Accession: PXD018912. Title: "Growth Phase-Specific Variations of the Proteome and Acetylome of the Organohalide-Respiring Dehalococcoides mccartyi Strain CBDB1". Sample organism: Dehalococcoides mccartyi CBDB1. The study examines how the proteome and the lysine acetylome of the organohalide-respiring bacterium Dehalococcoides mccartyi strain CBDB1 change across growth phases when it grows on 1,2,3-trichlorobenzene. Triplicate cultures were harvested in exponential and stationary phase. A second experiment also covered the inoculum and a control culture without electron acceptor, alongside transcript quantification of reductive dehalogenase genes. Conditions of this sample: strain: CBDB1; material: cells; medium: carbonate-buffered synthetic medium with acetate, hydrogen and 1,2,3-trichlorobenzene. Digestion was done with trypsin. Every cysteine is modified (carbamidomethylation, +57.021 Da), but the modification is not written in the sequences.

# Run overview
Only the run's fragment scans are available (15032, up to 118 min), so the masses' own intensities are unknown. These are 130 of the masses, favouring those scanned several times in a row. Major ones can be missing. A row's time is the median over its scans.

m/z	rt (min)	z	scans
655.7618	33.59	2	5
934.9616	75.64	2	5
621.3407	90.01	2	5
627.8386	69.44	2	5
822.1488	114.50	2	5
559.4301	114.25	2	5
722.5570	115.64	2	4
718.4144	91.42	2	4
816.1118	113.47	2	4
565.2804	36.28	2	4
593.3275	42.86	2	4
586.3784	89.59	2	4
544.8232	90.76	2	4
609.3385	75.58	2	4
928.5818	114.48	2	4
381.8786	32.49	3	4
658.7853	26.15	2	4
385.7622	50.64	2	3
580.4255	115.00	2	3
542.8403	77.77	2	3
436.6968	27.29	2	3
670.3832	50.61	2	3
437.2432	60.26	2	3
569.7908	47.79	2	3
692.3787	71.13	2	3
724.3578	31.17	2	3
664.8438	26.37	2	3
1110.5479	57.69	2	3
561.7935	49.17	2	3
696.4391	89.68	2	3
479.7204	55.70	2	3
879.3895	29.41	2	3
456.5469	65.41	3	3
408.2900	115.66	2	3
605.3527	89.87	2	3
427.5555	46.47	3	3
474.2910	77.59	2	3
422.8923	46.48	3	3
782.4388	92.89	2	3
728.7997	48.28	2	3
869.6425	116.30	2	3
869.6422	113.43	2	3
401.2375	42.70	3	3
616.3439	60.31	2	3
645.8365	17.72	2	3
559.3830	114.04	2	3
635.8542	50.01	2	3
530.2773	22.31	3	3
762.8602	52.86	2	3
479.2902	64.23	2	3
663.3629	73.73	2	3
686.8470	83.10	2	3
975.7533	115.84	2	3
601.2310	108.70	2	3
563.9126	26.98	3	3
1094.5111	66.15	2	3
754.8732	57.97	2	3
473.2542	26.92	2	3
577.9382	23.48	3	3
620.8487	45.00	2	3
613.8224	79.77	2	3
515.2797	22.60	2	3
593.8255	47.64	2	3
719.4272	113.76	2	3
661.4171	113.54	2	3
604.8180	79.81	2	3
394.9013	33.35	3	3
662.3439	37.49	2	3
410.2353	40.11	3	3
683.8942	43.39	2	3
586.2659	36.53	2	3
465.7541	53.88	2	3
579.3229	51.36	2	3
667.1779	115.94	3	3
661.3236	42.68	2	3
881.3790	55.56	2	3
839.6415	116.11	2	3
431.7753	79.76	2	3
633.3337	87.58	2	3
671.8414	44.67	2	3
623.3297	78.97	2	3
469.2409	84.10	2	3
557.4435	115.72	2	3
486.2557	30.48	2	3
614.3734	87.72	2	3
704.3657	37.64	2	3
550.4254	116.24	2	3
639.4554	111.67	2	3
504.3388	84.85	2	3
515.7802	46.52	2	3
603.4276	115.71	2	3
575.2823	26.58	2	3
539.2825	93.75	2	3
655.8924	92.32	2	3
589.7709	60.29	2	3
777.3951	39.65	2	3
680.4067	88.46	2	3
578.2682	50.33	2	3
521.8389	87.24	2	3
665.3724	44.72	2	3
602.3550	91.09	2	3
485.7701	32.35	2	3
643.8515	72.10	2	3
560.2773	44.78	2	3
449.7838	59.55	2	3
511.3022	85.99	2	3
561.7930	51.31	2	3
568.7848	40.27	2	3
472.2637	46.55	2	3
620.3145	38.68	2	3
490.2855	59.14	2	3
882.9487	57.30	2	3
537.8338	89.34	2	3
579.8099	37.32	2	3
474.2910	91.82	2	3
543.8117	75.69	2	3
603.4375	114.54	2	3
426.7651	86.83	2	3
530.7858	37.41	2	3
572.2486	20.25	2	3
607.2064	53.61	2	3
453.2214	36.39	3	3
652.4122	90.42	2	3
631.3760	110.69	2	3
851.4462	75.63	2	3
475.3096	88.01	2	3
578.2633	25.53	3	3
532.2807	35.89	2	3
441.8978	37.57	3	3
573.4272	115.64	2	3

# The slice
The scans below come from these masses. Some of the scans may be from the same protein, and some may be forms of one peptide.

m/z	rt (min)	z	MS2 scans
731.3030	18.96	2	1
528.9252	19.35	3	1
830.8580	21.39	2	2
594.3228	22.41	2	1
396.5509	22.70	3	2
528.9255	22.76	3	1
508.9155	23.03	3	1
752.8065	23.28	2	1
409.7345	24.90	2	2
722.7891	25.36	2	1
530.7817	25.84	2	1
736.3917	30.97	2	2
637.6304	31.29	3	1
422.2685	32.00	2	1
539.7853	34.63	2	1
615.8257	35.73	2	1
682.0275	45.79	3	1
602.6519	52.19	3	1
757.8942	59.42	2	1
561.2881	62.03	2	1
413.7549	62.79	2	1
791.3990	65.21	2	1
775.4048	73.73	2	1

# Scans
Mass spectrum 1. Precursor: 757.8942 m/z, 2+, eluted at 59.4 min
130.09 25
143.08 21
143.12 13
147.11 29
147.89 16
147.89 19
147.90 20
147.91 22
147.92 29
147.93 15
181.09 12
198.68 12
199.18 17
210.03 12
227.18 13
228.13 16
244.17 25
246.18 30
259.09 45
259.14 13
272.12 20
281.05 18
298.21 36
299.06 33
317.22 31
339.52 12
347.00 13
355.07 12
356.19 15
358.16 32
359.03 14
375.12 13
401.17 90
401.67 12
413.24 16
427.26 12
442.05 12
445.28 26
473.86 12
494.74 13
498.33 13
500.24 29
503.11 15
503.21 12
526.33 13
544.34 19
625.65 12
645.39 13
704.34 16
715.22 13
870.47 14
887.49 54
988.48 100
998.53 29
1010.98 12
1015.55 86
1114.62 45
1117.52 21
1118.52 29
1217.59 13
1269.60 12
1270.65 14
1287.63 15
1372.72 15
Proposed peptide: [+43.0058]-VEEVQQNTVQAVK
Certainty: strong
Source protein: Conserved domain protein (cbdbA1024, A0A916KMN4)
Peak annotations:
147.11 y1
246.18 y2
317.22 y3
445.28 y4
544.34 y5
645.39 y6
887.49 y8
1015.55 y9
1114.62 y10
1372.72 y12
143.08 b1
272.12 b2
401.17 b3
500.24 b4
1269.60 b11
130.09 y1-NH3
870.47 y8-NH3
998.53 y9-NH3
228.13 internal VQ
259.09 internal EE
356.19 internal VQQ
358.16 internal EEV

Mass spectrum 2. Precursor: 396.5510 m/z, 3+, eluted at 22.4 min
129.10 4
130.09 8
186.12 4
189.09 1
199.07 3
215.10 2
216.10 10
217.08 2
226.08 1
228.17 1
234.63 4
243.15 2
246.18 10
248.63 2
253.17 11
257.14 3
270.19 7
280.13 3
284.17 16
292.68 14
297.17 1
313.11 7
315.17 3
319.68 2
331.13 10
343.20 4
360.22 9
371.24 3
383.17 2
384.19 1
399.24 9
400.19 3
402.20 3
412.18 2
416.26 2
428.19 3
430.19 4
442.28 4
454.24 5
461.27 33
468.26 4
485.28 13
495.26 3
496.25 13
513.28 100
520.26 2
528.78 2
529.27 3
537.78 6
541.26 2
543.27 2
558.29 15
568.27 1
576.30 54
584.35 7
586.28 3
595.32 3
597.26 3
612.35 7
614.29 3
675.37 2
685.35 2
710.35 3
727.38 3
Proposed peptide: IRENVDTNVK
Certainty: very strong
Source protein: Conserved domain protein (cbdbA1024, A0A916KMN4)
Peak annotations:
246.18 y2
360.22 y3
461.27 y4
576.30 y5
675.37 y6
537.78 y9(2+)
270.19 b2
399.24 b3
513.28 b4
257.14 b4(2+)
612.35 b5
727.38 b6
129.10 y1-H2O
130.09 y1-NH3
228.17 y2-H2O
343.20 y3-NH3
558.29 y5-H2O
528.78 y9-H2O(2+)
529.27 y9-NH3(2+)
253.17 b2-NH3
495.26 b4-H2O
496.25 b4-NH3
248.63 b4-NH3(2+)
595.32 b5-NH3
710.35 b6-NH3
371.24 a3
485.28 a4
584.35 a5
189.09 internal DT-CO
199.07 internal DT-H2O
215.10 internal VD
216.10 internal TN
217.08 internal DT
313.11 internal DTN-H2O
315.17 internal TNV
331.13 internal DTN
400.19 internal REN
430.19 internal NVDT

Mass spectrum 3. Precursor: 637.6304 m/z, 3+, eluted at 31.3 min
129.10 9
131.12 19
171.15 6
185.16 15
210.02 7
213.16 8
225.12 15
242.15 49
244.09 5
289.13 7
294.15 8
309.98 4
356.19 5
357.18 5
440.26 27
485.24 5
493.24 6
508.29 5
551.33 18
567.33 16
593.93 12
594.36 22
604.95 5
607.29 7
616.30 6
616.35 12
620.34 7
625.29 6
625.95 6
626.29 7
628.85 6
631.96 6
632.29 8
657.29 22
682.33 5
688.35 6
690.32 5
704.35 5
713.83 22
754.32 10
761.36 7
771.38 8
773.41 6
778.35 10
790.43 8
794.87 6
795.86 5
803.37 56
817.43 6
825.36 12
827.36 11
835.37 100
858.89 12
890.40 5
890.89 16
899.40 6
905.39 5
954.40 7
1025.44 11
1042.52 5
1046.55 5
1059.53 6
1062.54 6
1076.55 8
Proposed peptide: LQNEICKAEAM[+15.9949]NAQM[+15.9949]K
Certainty: very strong
Source protein: Conserved domain protein (cbdbA1024, A0A916KMN4)
Peak annotations:
294.15 y2
493.24 y4
607.29 y5
754.32 y6
825.36 y7
954.40 y8
1025.44 y9
657.29 y11(2+)
713.83 y12(2+)
778.35 y13(2+)
835.37 y14(2+)
899.40 y15(2+)
242.15 b2
356.19 b3
485.24 b4
129.10 y1-H2O
690.32 y6-CH4SO
761.36 y7-CH4SO
625.29 y11-CH4SO(2+)
803.37 y14-CH4SO(2+)
890.40 y15-H2O(2+)
890.89 y15-NH3(2+)
225.12 b2-NH3
616.30 precursor-CH4SO(3+)
631.96 precursor-NH3(3+)
244.09 internal NE
289.13 internal CK
357.18 internal NEI
632.29 precursor-NH3(3+) M+1

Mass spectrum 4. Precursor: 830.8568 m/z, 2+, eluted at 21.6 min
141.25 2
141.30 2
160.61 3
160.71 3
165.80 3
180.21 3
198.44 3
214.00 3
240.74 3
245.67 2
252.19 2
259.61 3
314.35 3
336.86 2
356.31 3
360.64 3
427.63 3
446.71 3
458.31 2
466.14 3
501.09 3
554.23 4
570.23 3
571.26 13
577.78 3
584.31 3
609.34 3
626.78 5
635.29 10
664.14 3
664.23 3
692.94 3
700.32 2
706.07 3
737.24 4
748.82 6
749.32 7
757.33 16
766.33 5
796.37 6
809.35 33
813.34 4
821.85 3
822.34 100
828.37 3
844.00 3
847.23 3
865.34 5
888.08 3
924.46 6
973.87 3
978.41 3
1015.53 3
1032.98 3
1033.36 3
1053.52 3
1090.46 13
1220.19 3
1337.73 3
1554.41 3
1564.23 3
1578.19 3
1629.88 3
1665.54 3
Proposed peptide: [+43.0058]-RQNEPGAKETDEDE
Certainty: strong
Source protein: Conserved domain protein (cbdbA1024, A0A916KMN4)
Peak annotations:
737.24 y6
865.34 y7
1090.46 y10
571.26 b4
796.37 b7
924.46 b8
1053.52 b9
577.78 b10(2+)
635.29 b11(2+)
757.33 b13(2+)
554.23 b4-NH3
626.78 b11-NH3(2+)
748.82 b13-NH3(2+)
821.85 precursor-H2O(2+)
822.34 precursor-NH3(2+)
584.31 internal PGAKET
749.32 b13-NH3(2+) M+1

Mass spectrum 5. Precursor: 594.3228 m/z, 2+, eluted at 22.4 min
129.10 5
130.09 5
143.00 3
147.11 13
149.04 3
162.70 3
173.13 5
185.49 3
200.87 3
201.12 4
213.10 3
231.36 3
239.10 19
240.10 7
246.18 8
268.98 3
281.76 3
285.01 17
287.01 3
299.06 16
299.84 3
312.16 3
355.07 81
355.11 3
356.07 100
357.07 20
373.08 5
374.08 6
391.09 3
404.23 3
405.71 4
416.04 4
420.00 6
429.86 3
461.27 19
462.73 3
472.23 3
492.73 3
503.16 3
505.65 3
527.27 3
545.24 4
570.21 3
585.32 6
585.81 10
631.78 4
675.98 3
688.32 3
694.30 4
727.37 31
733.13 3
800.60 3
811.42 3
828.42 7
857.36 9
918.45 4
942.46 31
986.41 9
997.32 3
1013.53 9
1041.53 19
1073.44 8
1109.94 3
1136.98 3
Same neutral mass as scan 2, in a different charge state and at about the same time. The peaks in common include that scan's b6, y2 and y4.
Proposed peptide: IRENVDTNVK
Certainty: very strong
Source protein: Conserved domain protein (cbdbA1024, A0A916KMN4)
Peak annotations:
147.11 y1
246.18 y2
461.27 y4
918.45 y8
727.37 b6
828.42 b7
942.46 b8
1041.53 b9
129.10 y1-H2O
130.09 y1-NH3
405.71 b7-H2O(2+)
462.73 b8-H2O(2+)
1013.53 a9
585.32 precursor-H2O(2+)
585.81 precursor-NH3(2+)

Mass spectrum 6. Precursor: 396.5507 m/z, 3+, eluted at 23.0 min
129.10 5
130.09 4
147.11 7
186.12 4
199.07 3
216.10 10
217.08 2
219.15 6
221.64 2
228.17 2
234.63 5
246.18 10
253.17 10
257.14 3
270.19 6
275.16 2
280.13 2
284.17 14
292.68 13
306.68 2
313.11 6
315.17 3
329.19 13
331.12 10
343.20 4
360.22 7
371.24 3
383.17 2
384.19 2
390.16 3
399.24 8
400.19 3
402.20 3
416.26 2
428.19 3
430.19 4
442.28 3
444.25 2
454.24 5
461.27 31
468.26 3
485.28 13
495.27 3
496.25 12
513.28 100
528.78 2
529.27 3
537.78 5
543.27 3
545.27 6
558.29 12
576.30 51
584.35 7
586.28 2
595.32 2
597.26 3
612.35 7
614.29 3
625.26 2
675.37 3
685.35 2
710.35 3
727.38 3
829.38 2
The same neutral mass as scan 5, at another charge. Recurring here: that scan's b6, y1, y2 and y4.
Proposed peptide: IRENVDTNVK
Certainty: very strong
Source protein: Conserved domain protein (cbdbA1024, A0A916KMN4)
Peak annotations:
147.11 y1
246.18 y2
360.22 y3
461.27 y4
576.30 y5
675.37 y6
537.78 y9(2+)
270.19 b2
399.24 b3
513.28 b4
257.14 b4(2+)
612.35 b5
306.68 b5(2+)
727.38 b6
129.10 y1-H2O
130.09 y1-NH3
228.17 y2-H2O
343.20 y3-NH3
444.25 y4-NH3
558.29 y5-H2O
528.78 y9-H2O(2+)
529.27 y9-NH3(2+)
253.17 b2-NH3
495.27 b4-H2O
496.25 b4-NH3
595.32 b5-NH3
710.35 b6-NH3
371.24 a3
485.28 a4
584.35 a5
199.07 internal DT-H2O
216.10 internal TN
217.08 internal DT
313.11 internal DTN-H2O
315.17 internal TNV
331.12 internal DTN
400.19 internal REN
430.19 internal NVDT

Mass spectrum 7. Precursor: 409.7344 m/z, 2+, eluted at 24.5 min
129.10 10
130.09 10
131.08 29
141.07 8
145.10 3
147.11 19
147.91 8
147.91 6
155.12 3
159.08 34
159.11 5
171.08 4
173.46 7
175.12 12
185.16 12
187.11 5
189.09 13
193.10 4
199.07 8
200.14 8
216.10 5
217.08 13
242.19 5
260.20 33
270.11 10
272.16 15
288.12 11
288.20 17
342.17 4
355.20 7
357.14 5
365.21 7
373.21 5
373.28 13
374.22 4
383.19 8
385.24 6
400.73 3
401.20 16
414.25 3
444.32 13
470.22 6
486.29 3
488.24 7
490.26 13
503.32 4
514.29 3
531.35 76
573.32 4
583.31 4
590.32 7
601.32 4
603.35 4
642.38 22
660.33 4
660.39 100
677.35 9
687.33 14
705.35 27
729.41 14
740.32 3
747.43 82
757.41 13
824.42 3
Proposed peptide: ASESALLK
Certainty: very strong
Source protein: Conserved domain protein (cbdbA1024, A0A916KMN4)
Peak annotations:
147.11 y1
260.20 y2
373.28 y3
444.32 y4
531.35 y5
660.39 y6
747.43 y7
374.22 y7(2+)
159.08 b2
288.12 b3
129.10 y1-H2O
130.09 y1-NH3
242.19 y2-H2O
642.38 y6-H2O
729.41 y7-H2O
365.21 y7-H2O(2+)
141.07 b2-H2O
270.11 b3-H2O
357.14 b4-H2O
131.08 a2
400.73 precursor-H2O(2+)
189.09 internal SE-CO
199.07 internal SE-H2O
217.08 internal SE
272.16 internal SAL
385.24 internal SALL
401.20 internal ESAL

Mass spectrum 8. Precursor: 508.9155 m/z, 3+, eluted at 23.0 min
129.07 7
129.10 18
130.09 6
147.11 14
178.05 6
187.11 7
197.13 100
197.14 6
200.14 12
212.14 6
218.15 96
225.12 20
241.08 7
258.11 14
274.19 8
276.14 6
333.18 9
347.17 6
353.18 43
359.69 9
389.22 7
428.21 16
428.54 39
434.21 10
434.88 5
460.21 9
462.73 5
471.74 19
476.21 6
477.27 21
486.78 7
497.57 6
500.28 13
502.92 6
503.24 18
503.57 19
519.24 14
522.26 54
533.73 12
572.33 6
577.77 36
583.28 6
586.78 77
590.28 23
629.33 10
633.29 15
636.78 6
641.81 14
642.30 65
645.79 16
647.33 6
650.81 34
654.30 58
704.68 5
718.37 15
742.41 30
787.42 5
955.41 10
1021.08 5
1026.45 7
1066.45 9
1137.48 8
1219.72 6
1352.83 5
Proposed peptide: [-17.0265]-QIQETSHKAADDAK
Certainty: very strong
Source protein: Conserved domain protein (cbdbA1024, A0A916KMN4)
Peak annotations:
147.11 y1
218.15 y2
333.18 y3
519.24 y5
590.28 y6
718.37 y7
359.69 y7(2+)
471.74 y9(2+)
522.26 y10(2+)
586.78 y11(2+)
650.81 y12(2+)
434.21 y12(3+)
225.12 b2
353.18 b3
583.28 b5
654.30 b12(2+)
129.10 y1-H2O
130.09 y1-NH3
200.14 y2-H2O
462.73 y9-H2O(2+)
577.77 y11-H2O(2+)
641.81 y12-H2O(2+)
642.30 y12-NH3(2+)
645.79 b12-NH3(2+)
197.13 a2
502.92 precursor-H2O(3+)
503.24 precursor-NH3(3+)
258.11 internal QE
503.57 precursor-NH3(3+) M+1

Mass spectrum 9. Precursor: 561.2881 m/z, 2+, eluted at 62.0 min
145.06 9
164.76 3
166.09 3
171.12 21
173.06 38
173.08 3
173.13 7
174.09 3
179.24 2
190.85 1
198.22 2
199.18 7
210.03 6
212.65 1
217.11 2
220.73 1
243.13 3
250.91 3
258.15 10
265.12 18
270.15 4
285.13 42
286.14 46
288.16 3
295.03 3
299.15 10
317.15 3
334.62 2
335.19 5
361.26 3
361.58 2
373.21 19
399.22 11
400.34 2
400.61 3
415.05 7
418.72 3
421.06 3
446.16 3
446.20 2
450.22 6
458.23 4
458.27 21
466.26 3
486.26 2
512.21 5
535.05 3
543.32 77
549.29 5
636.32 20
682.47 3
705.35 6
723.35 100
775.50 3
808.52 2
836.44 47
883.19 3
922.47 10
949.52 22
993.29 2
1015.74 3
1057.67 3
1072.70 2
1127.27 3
Proposed peptide: [+43.0058]-ELISSVDTSK
Certainty: strong
Source protein: Conserved domain protein (cbdbA1024, A0A916KMN4)
Peak annotations:
335.19 y3
450.22 y4
549.29 y5
636.32 y6
723.35 y7
836.44 y8
418.72 y8(2+)
949.52 y9
173.06 b1
286.14 b2
399.22 b3
486.26 b4
705.35 y7-H2O
466.26 y9-H2O(2+)
145.06 a1
258.15 a2
458.27 a4

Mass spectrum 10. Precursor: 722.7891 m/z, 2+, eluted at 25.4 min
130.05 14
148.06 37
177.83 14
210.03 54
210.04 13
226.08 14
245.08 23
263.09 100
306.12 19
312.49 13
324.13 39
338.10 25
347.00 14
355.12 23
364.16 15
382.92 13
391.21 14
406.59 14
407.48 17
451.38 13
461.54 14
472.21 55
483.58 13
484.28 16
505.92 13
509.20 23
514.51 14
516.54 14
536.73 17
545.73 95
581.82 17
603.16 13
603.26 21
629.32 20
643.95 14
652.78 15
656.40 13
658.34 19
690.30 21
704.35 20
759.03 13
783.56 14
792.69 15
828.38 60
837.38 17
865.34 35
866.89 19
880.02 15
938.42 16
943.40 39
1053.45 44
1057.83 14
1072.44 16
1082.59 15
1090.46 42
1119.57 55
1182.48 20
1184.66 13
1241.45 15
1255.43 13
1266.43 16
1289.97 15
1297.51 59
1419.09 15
Against scan 4, this peptide measures about 216.14 Da lighter. Recurring here: scan 4's y7 and y10. Moved by the same mass: scan 4's b4 to 355.12 (b3 here), b9 to 837.38 (b8 here).
Proposed peptide: [-17.0265]-QNEPGAKETDEDE
Certainty: very strong
Source protein: Conserved domain protein (cbdbA1024, A0A916KMN4)
Peak annotations:
148.06 y1
263.09 y2
865.34 y7
1090.46 y10
545.73 y10(2+)
226.08 b2
355.12 b3
509.20 b5
837.38 b8
938.42 b9
1053.45 b10
1182.48 b11
1297.51 b12
130.05 y1-H2O
245.08 y2-H2O
1072.44 y10-H2O
536.73 y10-H2O(2+)
338.10 b3-NH3

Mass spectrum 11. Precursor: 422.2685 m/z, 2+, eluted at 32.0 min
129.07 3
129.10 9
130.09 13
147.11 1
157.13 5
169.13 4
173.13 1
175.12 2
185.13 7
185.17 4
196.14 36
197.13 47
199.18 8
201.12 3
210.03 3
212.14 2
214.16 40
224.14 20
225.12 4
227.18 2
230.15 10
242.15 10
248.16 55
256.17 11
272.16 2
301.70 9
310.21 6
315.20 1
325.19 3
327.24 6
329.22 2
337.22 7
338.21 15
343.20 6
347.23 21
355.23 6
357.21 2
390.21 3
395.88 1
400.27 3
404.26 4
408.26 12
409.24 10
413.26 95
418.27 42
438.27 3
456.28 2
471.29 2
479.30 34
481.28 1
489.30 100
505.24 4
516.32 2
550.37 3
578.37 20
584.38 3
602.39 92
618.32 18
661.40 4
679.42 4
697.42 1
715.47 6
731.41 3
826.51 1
Proposed peptide: QIIAAVTK
Certainty: very strong
Source protein: Conserved domain protein (cbdbA1024, A0A916KMN4)
Peak annotations:
147.11 y1
248.16 y2
347.23 y3
418.27 y4
489.30 y5
602.39 y6
301.70 y6(2+)
715.47 y7
242.15 b2
355.23 b3
697.42 b7
129.10 y1-H2O
130.09 y1-NH3
230.15 y2-H2O
329.22 y3-H2O
201.12 y4-NH3(2+)
471.29 y5-H2O
584.38 y6-H2O
224.14 b2-H2O
225.12 b2-NH3
337.22 b3-H2O
338.21 b3-NH3
408.26 b4-H2O
409.24 b4-NH3
479.30 b5-H2O
578.37 b6-H2O
679.42 b7-H2O
214.16 a2
327.24 a3
413.26 precursor-H2O(2+)
157.13 internal IA-CO
185.13 internal IA
199.18 internal II-CO
227.18 internal II
256.17 internal IAA
272.16 internal AVT
343.20 internal AAVT

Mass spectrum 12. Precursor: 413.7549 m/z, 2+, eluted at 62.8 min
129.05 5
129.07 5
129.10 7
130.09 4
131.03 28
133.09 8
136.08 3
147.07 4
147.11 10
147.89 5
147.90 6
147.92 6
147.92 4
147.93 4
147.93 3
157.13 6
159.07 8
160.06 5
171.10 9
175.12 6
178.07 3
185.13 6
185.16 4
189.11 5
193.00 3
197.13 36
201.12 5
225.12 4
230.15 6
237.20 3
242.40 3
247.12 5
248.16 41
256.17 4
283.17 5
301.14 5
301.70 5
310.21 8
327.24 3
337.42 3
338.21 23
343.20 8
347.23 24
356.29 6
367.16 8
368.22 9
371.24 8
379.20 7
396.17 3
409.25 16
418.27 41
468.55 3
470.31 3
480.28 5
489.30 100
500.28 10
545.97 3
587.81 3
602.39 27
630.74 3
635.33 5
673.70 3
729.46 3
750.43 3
Compared with scan 11, the neutral mass is about 17.03 Da lighter. The peaks in common include scan 11's y1, y2, y3, y4, y5, y6 and y6(2+). Moved by the same mass: scan 11's b2 to 225.12, b3 to 338.21.
Proposed peptide: [-17.0265]-QIIAAVTK
Certainty: very strong
Source protein: Conserved domain protein (cbdbA1024, A0A916KMN4)
Peak annotations:
147.11 y1
248.16 y2
347.23 y3
418.27 y4
489.30 y5
602.39 y6
301.70 y6(2+)
225.12 b2
338.21 b3
409.25 b4
480.28 b5
129.10 y1-H2O
130.09 y1-NH3
230.15 y2-H2O
201.12 y4-NH3(2+)
197.13 a2
310.21 a3
157.13 internal IA-CO
185.13 internal IA
256.17 internal IAA
343.20 internal AAVT

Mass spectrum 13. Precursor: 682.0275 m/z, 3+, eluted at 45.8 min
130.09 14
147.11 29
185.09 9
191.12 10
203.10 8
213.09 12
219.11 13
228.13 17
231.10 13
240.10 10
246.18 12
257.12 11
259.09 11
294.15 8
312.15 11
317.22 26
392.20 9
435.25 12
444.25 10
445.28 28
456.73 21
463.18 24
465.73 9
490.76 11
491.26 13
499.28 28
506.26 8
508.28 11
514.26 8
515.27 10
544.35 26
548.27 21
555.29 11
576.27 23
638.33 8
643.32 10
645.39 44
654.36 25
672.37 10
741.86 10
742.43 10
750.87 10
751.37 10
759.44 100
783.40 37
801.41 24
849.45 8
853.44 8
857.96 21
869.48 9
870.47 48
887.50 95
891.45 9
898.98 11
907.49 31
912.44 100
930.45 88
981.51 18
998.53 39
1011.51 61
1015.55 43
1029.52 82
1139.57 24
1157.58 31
Compared with scan 1, the neutral mass is about 529.29 Da heavier. Recurring here: scan 1's y1, y2, y3, y4, y5, y6, y8 and y9. Shifted by that mass: that scan's b1 to 672.37 (b6 here), b2 to 801.41 (b7 here), b3 to 930.45 (b8 here), b4 to 1029.52 (b9 here).
Proposed peptide: ETVSRVEEVQQNTVQAVK
Certainty: very strong
Source protein: Conserved domain protein (cbdbA1024, A0A916KMN4)
Peak annotations:
147.11 y1
246.18 y2
317.22 y3
445.28 y4
544.35 y5
645.39 y6
759.44 y7
887.50 y8
444.25 y8(2+)
1015.55 y9
508.28 y9(2+)
857.96 y15(2+)
907.49 y16(2+)
231.10 b2
672.37 b6
801.41 b7
930.45 b8
465.73 b8(2+)
1029.52 b9
515.27 b9(2+)
1157.58 b10
643.32 b11(2+)
750.87 b13(2+)
130.09 y1-NH3
869.48 y8-H2O
870.47 y8-NH3
435.25 y8-H2O(2+)
998.53 y9-NH3
499.28 y9-H2O(2+)
849.45 y15-NH3(2+)
898.98 y16-NH3(2+)
213.09 b2-H2O
312.15 b3-H2O
555.29 b5-H2O
654.36 b6-H2O
783.40 b7-H2O
392.20 b7-H2O(2+)
912.44 b8-H2O
456.73 b8-H2O(2+)
1011.51 b9-H2O
506.26 b9-H2O(2+)
1139.57 b10-H2O
741.86 b13-H2O(2+)
203.10 a2
228.13 internal VQ
257.12 internal QQ
259.09 internal EE
514.26 internal RVEE
751.37 b13(2+) M+1

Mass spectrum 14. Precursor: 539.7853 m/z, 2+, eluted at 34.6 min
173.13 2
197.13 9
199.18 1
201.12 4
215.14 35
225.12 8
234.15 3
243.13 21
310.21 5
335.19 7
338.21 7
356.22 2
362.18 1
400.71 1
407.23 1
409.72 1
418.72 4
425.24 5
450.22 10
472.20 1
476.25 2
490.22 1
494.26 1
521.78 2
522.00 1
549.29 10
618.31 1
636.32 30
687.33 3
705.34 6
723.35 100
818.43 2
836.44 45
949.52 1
Compared with scan 9, this peptide measures about 43.01 Da lighter. Recurring here: that scan's y3, y4, y5, y6, y7, y8, y8(2+) and y9. Moved by the same mass: that scan's b2 to 243.13, b3 to 356.22.
Proposed peptide: ELISSVDTSK
Certainty: very strong
Source protein: Conserved domain protein (cbdbA1024, A0A916KMN4)
Peak annotations:
234.15 y2
335.19 y3
450.22 y4
549.29 y5
636.32 y6
723.35 y7
362.18 y7(2+)
836.44 y8
418.72 y8(2+)
949.52 y9
243.13 b2
356.22 b3
618.31 y6-H2O
705.34 y7-H2O
818.43 y8-H2O
409.72 y8-H2O(2+)
225.12 b2-H2O
338.21 b3-H2O
425.24 b4-H2O
215.14 a2
173.13 internal IS-CO
201.12 internal IS

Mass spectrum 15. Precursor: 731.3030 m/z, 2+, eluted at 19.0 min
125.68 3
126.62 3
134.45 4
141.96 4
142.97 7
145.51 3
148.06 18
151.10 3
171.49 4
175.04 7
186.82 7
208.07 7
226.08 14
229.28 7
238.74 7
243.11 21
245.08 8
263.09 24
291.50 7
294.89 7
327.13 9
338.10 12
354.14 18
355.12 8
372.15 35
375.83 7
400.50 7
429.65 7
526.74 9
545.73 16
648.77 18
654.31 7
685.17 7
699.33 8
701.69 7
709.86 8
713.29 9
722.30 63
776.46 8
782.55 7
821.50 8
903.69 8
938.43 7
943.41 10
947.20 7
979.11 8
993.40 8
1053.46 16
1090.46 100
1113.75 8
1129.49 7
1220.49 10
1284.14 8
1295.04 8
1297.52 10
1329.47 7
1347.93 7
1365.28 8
Against scan 10, this peptide measures about 17.03 Da heavier. Recurring here: that scan's y1, y2, y10 and y10(2+). Shifted by that mass: scan 10's b2 to 243.11, b3 to 372.15.
Proposed peptide: QNEPGAKETDEDE
Certainty: strong
Source protein: Conserved domain protein (cbdbA1024, A0A916KMN4)
Peak annotations:
148.06 y1
263.09 y2
993.40 y9
1090.46 y10
545.73 y10(2+)
243.11 b2
372.15 b3
245.08 y2-H2O
226.08 b2-NH3
354.14 b3-H2O
355.12 b3-NH3
938.43 b9-NH3
1053.46 b10-NH3
526.74 b10-H2O(2+)
1297.52 b12-NH3
648.77 b12-H2O(2+)
722.30 precursor-H2O(2+)

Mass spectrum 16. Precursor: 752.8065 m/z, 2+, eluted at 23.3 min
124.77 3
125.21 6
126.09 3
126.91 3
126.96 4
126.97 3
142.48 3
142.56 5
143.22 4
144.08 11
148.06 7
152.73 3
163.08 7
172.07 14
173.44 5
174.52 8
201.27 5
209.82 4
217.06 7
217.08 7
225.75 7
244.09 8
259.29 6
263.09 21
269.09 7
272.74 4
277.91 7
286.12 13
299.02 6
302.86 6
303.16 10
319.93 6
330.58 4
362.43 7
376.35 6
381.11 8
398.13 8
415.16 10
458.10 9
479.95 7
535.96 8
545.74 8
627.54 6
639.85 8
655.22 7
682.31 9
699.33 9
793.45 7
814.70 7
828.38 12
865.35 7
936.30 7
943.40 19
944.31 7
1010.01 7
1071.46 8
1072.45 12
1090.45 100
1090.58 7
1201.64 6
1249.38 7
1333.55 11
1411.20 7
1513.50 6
Against scan 15, this peptide measures about 43.01 Da heavier. Recurring here: scan 15's y1, y2, y10 and y10(2+). Shifted by that mass: scan 15's b2 to 286.12, b3 to 415.16.
Proposed peptide: [+43.0058]-QNEPGAKETDEDE
Certainty: strong
Source protein: Conserved domain protein (cbdbA1024, A0A916KMN4)
Peak annotations:
148.06 y1
263.09 y2
865.35 y7
1090.45 y10
545.74 y10(2+)
1333.55 y12
172.07 b1
286.12 b2
415.16 b3
1072.45 y10-H2O
269.09 b2-NH3
398.13 b3-NH3
144.08 a1
217.08 internal TD
244.09 internal NE

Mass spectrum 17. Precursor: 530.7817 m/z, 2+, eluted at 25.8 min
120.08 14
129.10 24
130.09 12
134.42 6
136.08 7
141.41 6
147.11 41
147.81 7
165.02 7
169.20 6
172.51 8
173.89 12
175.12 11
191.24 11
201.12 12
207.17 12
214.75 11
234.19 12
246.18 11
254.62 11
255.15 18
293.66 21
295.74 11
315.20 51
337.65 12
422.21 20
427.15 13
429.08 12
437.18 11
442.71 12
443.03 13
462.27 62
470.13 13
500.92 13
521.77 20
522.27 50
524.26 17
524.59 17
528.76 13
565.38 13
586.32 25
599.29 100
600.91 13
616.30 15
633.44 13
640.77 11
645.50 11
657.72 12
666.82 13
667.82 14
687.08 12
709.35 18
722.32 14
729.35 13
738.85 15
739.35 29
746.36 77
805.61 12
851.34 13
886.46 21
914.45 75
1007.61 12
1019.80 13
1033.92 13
Proposed peptide: NNRVDFPAK
Certainty: weak
Source protein: Conserved domain protein (cbdbA1024, A0A916KMN4), if the peptide is right
Peak annotations:
147.11 y1
315.20 y3
462.27 y4
599.29 b5
746.36 b6
422.21 b7(2+)
914.45 b8
129.10 y1-H2O
130.09 y1-NH3
201.12 y2-NH3
886.46 a8
522.27 precursor-NH3(2+)
120.08 F immonium

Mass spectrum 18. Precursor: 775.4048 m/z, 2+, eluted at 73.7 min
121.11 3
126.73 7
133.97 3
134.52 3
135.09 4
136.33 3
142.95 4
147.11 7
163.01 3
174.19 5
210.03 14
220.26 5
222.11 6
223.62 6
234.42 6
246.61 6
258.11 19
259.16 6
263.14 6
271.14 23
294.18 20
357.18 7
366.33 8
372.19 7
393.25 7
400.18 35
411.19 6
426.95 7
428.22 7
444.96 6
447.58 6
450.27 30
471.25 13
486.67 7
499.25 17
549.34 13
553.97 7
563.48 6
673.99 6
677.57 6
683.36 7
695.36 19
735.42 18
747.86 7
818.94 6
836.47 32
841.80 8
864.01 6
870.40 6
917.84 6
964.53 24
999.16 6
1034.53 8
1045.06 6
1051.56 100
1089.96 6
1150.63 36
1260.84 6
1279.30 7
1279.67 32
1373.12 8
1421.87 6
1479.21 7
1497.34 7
Proposed peptide: AAQEVSQTWVGVFK
Certainty: very strong
Source protein: Conserved domain protein (cbdbA1024, A0A916KMN4)
Peak annotations:
147.11 y1
294.18 y2
393.25 y3
450.27 y4
549.34 y5
735.42 y6
836.47 y7
964.53 y8
1051.56 y9
1150.63 y10
1279.67 y11
271.14 b3
400.18 b4
499.25 b5
1034.53 y9-NH3
695.36 y12-H2O(2+)
372.19 a4
471.25 a5
258.11 internal QE
357.18 internal QEV
428.22 internal AQEV

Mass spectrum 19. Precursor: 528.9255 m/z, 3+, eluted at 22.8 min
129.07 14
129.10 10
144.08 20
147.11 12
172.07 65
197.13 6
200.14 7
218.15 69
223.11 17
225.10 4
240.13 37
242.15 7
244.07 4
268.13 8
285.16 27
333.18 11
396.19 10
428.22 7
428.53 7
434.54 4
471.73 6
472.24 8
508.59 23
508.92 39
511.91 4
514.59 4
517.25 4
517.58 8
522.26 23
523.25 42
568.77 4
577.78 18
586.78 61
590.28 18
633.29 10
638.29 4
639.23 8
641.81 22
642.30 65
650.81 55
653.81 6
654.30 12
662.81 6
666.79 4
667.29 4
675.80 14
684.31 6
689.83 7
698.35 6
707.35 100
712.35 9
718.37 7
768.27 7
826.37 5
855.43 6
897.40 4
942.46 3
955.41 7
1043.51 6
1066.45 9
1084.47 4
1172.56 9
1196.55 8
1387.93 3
Relative to scan 8, this peptide measures about 60.03 Da heavier. Recurring here: scan 8's y2, y3, y6, y7, y9(2+), y10(2+), y11(2+) and y12(2+). Shifted by that mass, divided by the ion's charge: that scan's b2 to 285.16, b12(2+) to 684.31.
Proposed peptide: [+43.0058]-QIQETSHKAADDAK
Certainty: strong
Source protein: Conserved domain protein (cbdbA1024, A0A916KMN4)
Peak annotations:
147.11 y1
218.15 y2
333.18 y3
590.28 y6
718.37 y7
855.43 y8
428.22 y8(2+)
942.46 y9
471.73 y9(2+)
1043.51 y10
522.26 y10(2+)
1172.56 y11
586.78 y11(2+)
650.81 y12(2+)
707.35 y13(2+)
172.07 b1
285.16 b2
684.31 b12(2+)
129.10 y1-H2O
200.14 y2-H2O
577.78 y11-H2O(2+)
641.81 y12-H2O(2+)
642.30 y12-NH3(2+)
698.35 y13-H2O(2+)
268.13 b2-NH3
396.19 b3-NH3
675.80 b12-NH3(2+)
144.08 a1
523.25 precursor-NH3(3+)
225.10 internal SH
242.15 internal IQ
472.24 internal IQET

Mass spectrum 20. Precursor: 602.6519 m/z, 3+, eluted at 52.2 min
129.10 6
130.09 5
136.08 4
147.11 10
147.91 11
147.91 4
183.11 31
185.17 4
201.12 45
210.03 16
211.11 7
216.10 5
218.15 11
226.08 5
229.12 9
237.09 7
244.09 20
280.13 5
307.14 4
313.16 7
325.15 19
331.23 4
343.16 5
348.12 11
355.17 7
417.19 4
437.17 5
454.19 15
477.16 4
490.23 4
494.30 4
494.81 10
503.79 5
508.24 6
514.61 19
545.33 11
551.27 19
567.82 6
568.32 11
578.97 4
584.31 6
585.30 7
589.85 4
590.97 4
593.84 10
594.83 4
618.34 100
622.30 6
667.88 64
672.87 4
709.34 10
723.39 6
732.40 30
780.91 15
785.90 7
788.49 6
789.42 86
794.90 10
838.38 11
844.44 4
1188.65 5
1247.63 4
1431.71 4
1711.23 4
Proposed peptide: EVNEVTQNRLEYLAK
Certainty: very strong
Source protein: Conserved domain protein (cbdbA1024, A0A916KMN4)
Peak annotations:
147.11 y1
218.15 y2
331.23 y3
494.30 y4
503.79 y8(2+)
567.82 y9(2+)
618.34 y10(2+)
667.88 y11(2+)
732.40 y12(2+)
789.42 y13(2+)
229.12 b2
343.16 b3
794.90 b13(2+)
129.10 y1-H2O
130.09 y1-NH3
723.39 y12-H2O(2+)
780.91 y13-NH3(2+)
211.11 b2-H2O
325.15 b3-H2O
454.19 b4-H2O
785.90 b13-H2O(2+)
201.12 a2
216.10 internal NE-CO
226.08 internal NE-H2O
244.09 internal NE
136.08 Y immonium

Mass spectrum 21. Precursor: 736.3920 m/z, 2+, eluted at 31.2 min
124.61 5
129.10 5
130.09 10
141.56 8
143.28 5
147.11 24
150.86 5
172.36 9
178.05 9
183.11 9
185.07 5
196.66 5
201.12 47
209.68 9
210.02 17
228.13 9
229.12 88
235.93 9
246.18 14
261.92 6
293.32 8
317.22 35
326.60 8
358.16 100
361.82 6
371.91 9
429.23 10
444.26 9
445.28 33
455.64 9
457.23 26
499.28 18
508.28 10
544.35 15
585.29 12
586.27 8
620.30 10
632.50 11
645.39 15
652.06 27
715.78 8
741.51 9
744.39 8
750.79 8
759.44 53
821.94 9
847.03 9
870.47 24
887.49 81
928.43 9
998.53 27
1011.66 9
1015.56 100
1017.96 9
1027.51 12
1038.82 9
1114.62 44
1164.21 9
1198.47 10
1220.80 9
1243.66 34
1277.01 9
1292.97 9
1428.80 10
Against scan 1, the neutral mass is about 43.00 Da lighter. Recurring here: scan 1's y2, y3, y4, y5, y6, y8, y9 and y10. Moved by the same mass: that scan's b2 to 229.12, b3 to 358.16, b4 to 457.23.
Proposed peptide: VEEVQQNTVQAVK
Certainty: very strong
Source protein: Conserved domain protein (cbdbA1024, A0A916KMN4)
Peak annotations:
147.11 y1
246.18 y2
317.22 y3
445.28 y4
544.35 y5
645.39 y6
759.44 y7
887.49 y8
444.26 y8(2+)
1015.56 y9
508.28 y9(2+)
1114.62 y10
1243.66 y11
229.12 b2
358.16 b3
457.23 b4
585.29 b5
928.43 b8
1027.51 b9
129.10 y1-H2O
130.09 y1-NH3
870.47 y8-NH3
998.53 y9-NH3
499.28 y9-H2O(2+)
201.12 a2
429.23 a4
228.13 internal VQ

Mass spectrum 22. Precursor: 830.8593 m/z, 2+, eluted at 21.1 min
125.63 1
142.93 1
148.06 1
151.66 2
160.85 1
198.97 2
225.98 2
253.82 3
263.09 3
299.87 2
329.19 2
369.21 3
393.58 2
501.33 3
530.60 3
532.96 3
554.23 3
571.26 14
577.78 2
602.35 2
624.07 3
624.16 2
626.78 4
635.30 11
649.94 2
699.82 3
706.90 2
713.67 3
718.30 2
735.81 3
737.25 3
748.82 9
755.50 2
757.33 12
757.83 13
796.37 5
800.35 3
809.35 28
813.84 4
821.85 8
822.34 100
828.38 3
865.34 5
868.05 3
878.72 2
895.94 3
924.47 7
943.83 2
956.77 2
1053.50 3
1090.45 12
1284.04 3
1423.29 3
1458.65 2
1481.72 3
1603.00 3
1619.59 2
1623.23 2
The same precursor as scan 4. The peaks in common include that scan's b8, b9, b10(2+), b11(2+), b13(2+), y6, y7 and y10.
Proposed peptide: [+43.0058]-RQNEPGAKETDEDE
Certainty: moderate
Source protein: Conserved domain protein (cbdbA1024, A0A916KMN4), if the peptide is right
Peak annotations:
148.06 y1
263.09 y2
737.25 y6
865.34 y7
1090.45 y10
571.26 b4
796.37 b7
924.47 b8
1053.50 b9
577.78 b10(2+)
635.30 b11(2+)
699.82 b12(2+)
757.33 b13(2+)
554.23 b4-NH3
626.78 b11-NH3(2+)
748.82 b13-NH3(2+)
821.85 precursor-H2O(2+)
822.34 precursor-NH3(2+)
757.83 b13(2+) M+1

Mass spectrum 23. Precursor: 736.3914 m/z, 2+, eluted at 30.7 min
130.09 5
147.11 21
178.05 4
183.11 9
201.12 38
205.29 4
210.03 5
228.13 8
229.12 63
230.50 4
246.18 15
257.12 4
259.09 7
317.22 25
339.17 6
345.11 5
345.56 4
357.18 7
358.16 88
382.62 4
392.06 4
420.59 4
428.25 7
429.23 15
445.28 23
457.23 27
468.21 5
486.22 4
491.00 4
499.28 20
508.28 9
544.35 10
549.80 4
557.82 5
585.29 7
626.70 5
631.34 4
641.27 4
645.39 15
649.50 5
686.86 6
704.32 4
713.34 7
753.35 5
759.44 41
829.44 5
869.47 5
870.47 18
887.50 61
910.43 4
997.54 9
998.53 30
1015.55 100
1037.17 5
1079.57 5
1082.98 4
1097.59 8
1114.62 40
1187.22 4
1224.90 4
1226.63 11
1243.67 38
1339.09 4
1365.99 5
The same precursor as scan 21. Shared peaks include that scan's y5, y6, y7, y8, y9, y9(2+), y10 and y11.
Proposed peptide: VEEVQQNTVQAVK
Certainty: very strong
Source protein: Conserved domain protein (cbdbA1024, A0A916KMN4)
Peak annotations:
147.11 y1
246.18 y2
317.22 y3
445.28 y4
544.35 y5
645.39 y6
759.44 y7
887.50 y8
1015.55 y9
508.28 y9(2+)
1114.62 y10
557.82 y10(2+)
1243.67 y11
686.86 y12(2+)
229.12 b2
358.16 b3
457.23 b4
585.29 b5
713.34 b6
130.09 y1-NH3
428.25 y4-NH3
870.47 y8-NH3
997.54 y9-H2O
998.53 y9-NH3
499.28 y9-H2O(2+)
1097.59 y10-NH3
910.43 b8-H2O
201.12 a2
429.23 a4
228.13 internal VQ
257.12 internal QQ
259.09 internal EE
339.17 internal EVQ-H2O
357.18 internal EVQ
486.22 internal EEVQ

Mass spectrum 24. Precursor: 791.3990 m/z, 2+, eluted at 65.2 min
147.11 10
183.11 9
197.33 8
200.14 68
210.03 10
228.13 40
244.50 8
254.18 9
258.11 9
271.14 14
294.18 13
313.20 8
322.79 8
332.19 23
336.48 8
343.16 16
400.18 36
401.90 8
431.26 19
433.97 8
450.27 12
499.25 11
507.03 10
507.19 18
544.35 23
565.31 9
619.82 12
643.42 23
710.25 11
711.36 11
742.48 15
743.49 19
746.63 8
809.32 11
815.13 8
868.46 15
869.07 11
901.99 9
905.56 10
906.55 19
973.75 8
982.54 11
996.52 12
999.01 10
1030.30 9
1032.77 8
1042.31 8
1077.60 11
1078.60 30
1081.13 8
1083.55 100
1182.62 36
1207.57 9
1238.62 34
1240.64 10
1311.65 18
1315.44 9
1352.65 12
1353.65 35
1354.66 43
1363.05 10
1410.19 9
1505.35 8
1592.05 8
Relative to scan 18, the neutral mass is about 31.99 Da heavier. Recurring here: scan 18's b3, b4, b5, y1, y2 and y4. Moved by the same mass: that scan's y7 to 868.46, y8 to 996.52, y9 to 1083.55, y10 to 1182.62, y11 to 1311.65.
Proposed peptide: AAQEVSQTW[+31.9898]VGVFK
Certainty: strong
Source protein: Conserved domain protein (cbdbA1024, A0A916KMN4)
Peak annotations:
147.11 y1
294.18 y2
450.27 y4
868.46 y7
996.52 y8
1083.55 y9
1182.62 y10
1311.65 y11
271.14 b3
400.18 b4
499.25 b5
711.36 y12-H2O(2+)

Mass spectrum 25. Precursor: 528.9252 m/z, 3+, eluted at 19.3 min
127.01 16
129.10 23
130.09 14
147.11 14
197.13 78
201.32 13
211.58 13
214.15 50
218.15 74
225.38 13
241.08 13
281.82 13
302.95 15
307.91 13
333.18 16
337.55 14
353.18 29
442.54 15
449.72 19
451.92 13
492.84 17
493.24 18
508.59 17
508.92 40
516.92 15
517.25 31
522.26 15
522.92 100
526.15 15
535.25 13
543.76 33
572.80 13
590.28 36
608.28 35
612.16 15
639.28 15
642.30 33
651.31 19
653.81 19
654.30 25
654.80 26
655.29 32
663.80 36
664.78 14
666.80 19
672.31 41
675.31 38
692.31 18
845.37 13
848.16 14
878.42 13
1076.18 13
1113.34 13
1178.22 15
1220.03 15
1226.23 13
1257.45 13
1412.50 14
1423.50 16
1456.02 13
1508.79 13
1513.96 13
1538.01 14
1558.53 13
Same precursor as scan 19, but 3 min earlier. A modification may sit on another residue here, which would move the fragments between the two sites. Shared peaks include that scan's y1, y2, y3 and y6.
Proposed peptide: QIQETSHK[+43.0058]AADDAK
Certainty: strong
Source protein: Conserved domain protein (cbdbA1024, A0A916KMN4)
Peak annotations:
147.11 y1
218.15 y2
333.18 y3
590.28 y6
449.72 y8(2+)
493.24 y9(2+)
543.76 y10(2+)
608.28 y11(2+)
672.31 y12(2+)
129.10 y1-H2O
130.09 y1-NH3
535.25 y10-NH3(2+)
663.80 y12-NH3(2+)
353.18 b3-NH3
675.31 b12-H2O(2+)
214.15 a2
522.92 precursor-H2O(3+)

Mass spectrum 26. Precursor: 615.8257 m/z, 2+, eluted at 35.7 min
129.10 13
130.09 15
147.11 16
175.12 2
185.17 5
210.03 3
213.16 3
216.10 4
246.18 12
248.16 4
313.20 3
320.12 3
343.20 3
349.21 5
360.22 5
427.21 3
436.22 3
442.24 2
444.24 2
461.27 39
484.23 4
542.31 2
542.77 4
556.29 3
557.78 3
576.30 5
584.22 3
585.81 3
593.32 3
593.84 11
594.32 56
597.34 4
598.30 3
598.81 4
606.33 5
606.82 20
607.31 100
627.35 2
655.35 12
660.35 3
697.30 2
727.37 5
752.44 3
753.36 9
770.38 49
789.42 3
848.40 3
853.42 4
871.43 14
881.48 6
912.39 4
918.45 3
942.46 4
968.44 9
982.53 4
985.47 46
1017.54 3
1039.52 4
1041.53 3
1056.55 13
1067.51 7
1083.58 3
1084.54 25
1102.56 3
Relative to scan 2, this peptide measures about 43.01 Da heavier. The peaks in common include scan 2's y2, y3, y4 and y5. Shifted by that mass: scan 2's b2 to 313.20, b3 to 442.24, b4 to 556.29, b5 to 655.35, b6 to 770.38.
Proposed peptide: [+43.0058]-IRENVDTNVK
Certainty: strong
Source protein: Conserved domain protein (cbdbA1024, A0A916KMN4)
Peak annotations:
147.11 y1
246.18 y2
360.22 y3
461.27 y4
576.30 y5
789.42 y7
918.45 y8
313.20 b2
442.24 b3
556.29 b4
655.35 b5
770.38 b6
871.43 b7
436.22 b7(2+)
985.47 b8
1084.54 b9
542.77 b9(2+)
130.09 y1-NH3
343.20 y3-NH3
444.24 y4-NH3
1056.55 y9-H2O
753.36 b6-NH3
853.42 b7-H2O
427.21 b7-H2O(2+)
968.44 b8-NH3
484.23 b8-H2O(2+)
1067.51 b9-NH3
129.10 a1
627.35 a5
606.82 precursor-H2O(2+)
607.31 precursor-NH3(2+)
216.10 internal TN

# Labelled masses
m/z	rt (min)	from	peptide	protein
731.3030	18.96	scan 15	QNEPGAKETDEDE	Conserved domain protein (A0A916KMN4)
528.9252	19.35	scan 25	QIQETSHK[+43.0058]AADDAK	Conserved domain protein (A0A916KMN4)
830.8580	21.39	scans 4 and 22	[+43.0058]-RQNEPGAKETDEDE	Conserved domain protein (A0A916KMN4)
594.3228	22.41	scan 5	IRENVDTNVK	Conserved domain protein (A0A916KMN4)
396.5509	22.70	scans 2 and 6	IRENVDTNVK	Conserved domain protein (A0A916KMN4)
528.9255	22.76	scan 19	[+43.0058]-QIQETSHKAADDAK	Conserved domain protein (A0A916KMN4)
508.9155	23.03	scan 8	[-17.0265]-QIQETSHKAADDAK	Conserved domain protein (A0A916KMN4)
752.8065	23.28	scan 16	[+43.0058]-QNEPGAKETDEDE	Conserved domain protein (A0A916KMN4)
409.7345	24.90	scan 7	ASESALLK	Conserved domain protein (A0A916KMN4)
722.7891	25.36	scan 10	[-17.0265]-QNEPGAKETDEDE	Conserved domain protein (A0A916KMN4)
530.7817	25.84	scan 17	NNRVDFPAK (uncertain)	Conserved domain protein (A0A916KMN4), if the peptide is right
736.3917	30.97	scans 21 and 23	VEEVQQNTVQAVK	Conserved domain protein (A0A916KMN4)
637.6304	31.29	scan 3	LQNEICKAEAM[+15.9949]NAQM[+15.9949]K	Conserved domain protein (A0A916KMN4)
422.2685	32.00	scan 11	QIIAAVTK	Conserved domain protein (A0A916KMN4)
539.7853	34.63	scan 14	ELISSVDTSK	Conserved domain protein (A0A916KMN4)
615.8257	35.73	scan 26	[+43.0058]-IRENVDTNVK	Conserved domain protein (A0A916KMN4)
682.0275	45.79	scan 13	ETVSRVEEVQQNTVQAVK	Conserved domain protein (A0A916KMN4)
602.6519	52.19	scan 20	EVNEVTQNRLEYLAK	Conserved domain protein (A0A916KMN4)
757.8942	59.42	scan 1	[+43.0058]-VEEVQQNTVQAVK	Conserved domain protein (A0A916KMN4)
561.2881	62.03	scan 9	[+43.0058]-ELISSVDTSK	Conserved domain protein (A0A916KMN4)
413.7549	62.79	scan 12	[-17.0265]-QIIAAVTK	Conserved domain protein (A0A916KMN4)
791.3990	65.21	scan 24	AAQEVSQTW[+31.9898]VGVFK	Conserved domain protein (A0A916KMN4)
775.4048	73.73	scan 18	AAQEVSQTWVGVFK	Conserved domain protein (A0A916KMN4)

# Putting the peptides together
- Scans 1, 2, 3, 4, 5, 6, 7, 8, 9, 10, 11, 12, 13, 14, 15, 16, 18, 19, 20, 21, 23, 24, 25 and 26: 12 peptides of Conserved domain protein (cbdbA1024, A0A916KMN4). These scans cover residues 177-184, 192-201, 228-243, 255-286, 299-330, 405-419 and 428-441 of its 441 residues. Scans 17 and 22 may belong here too.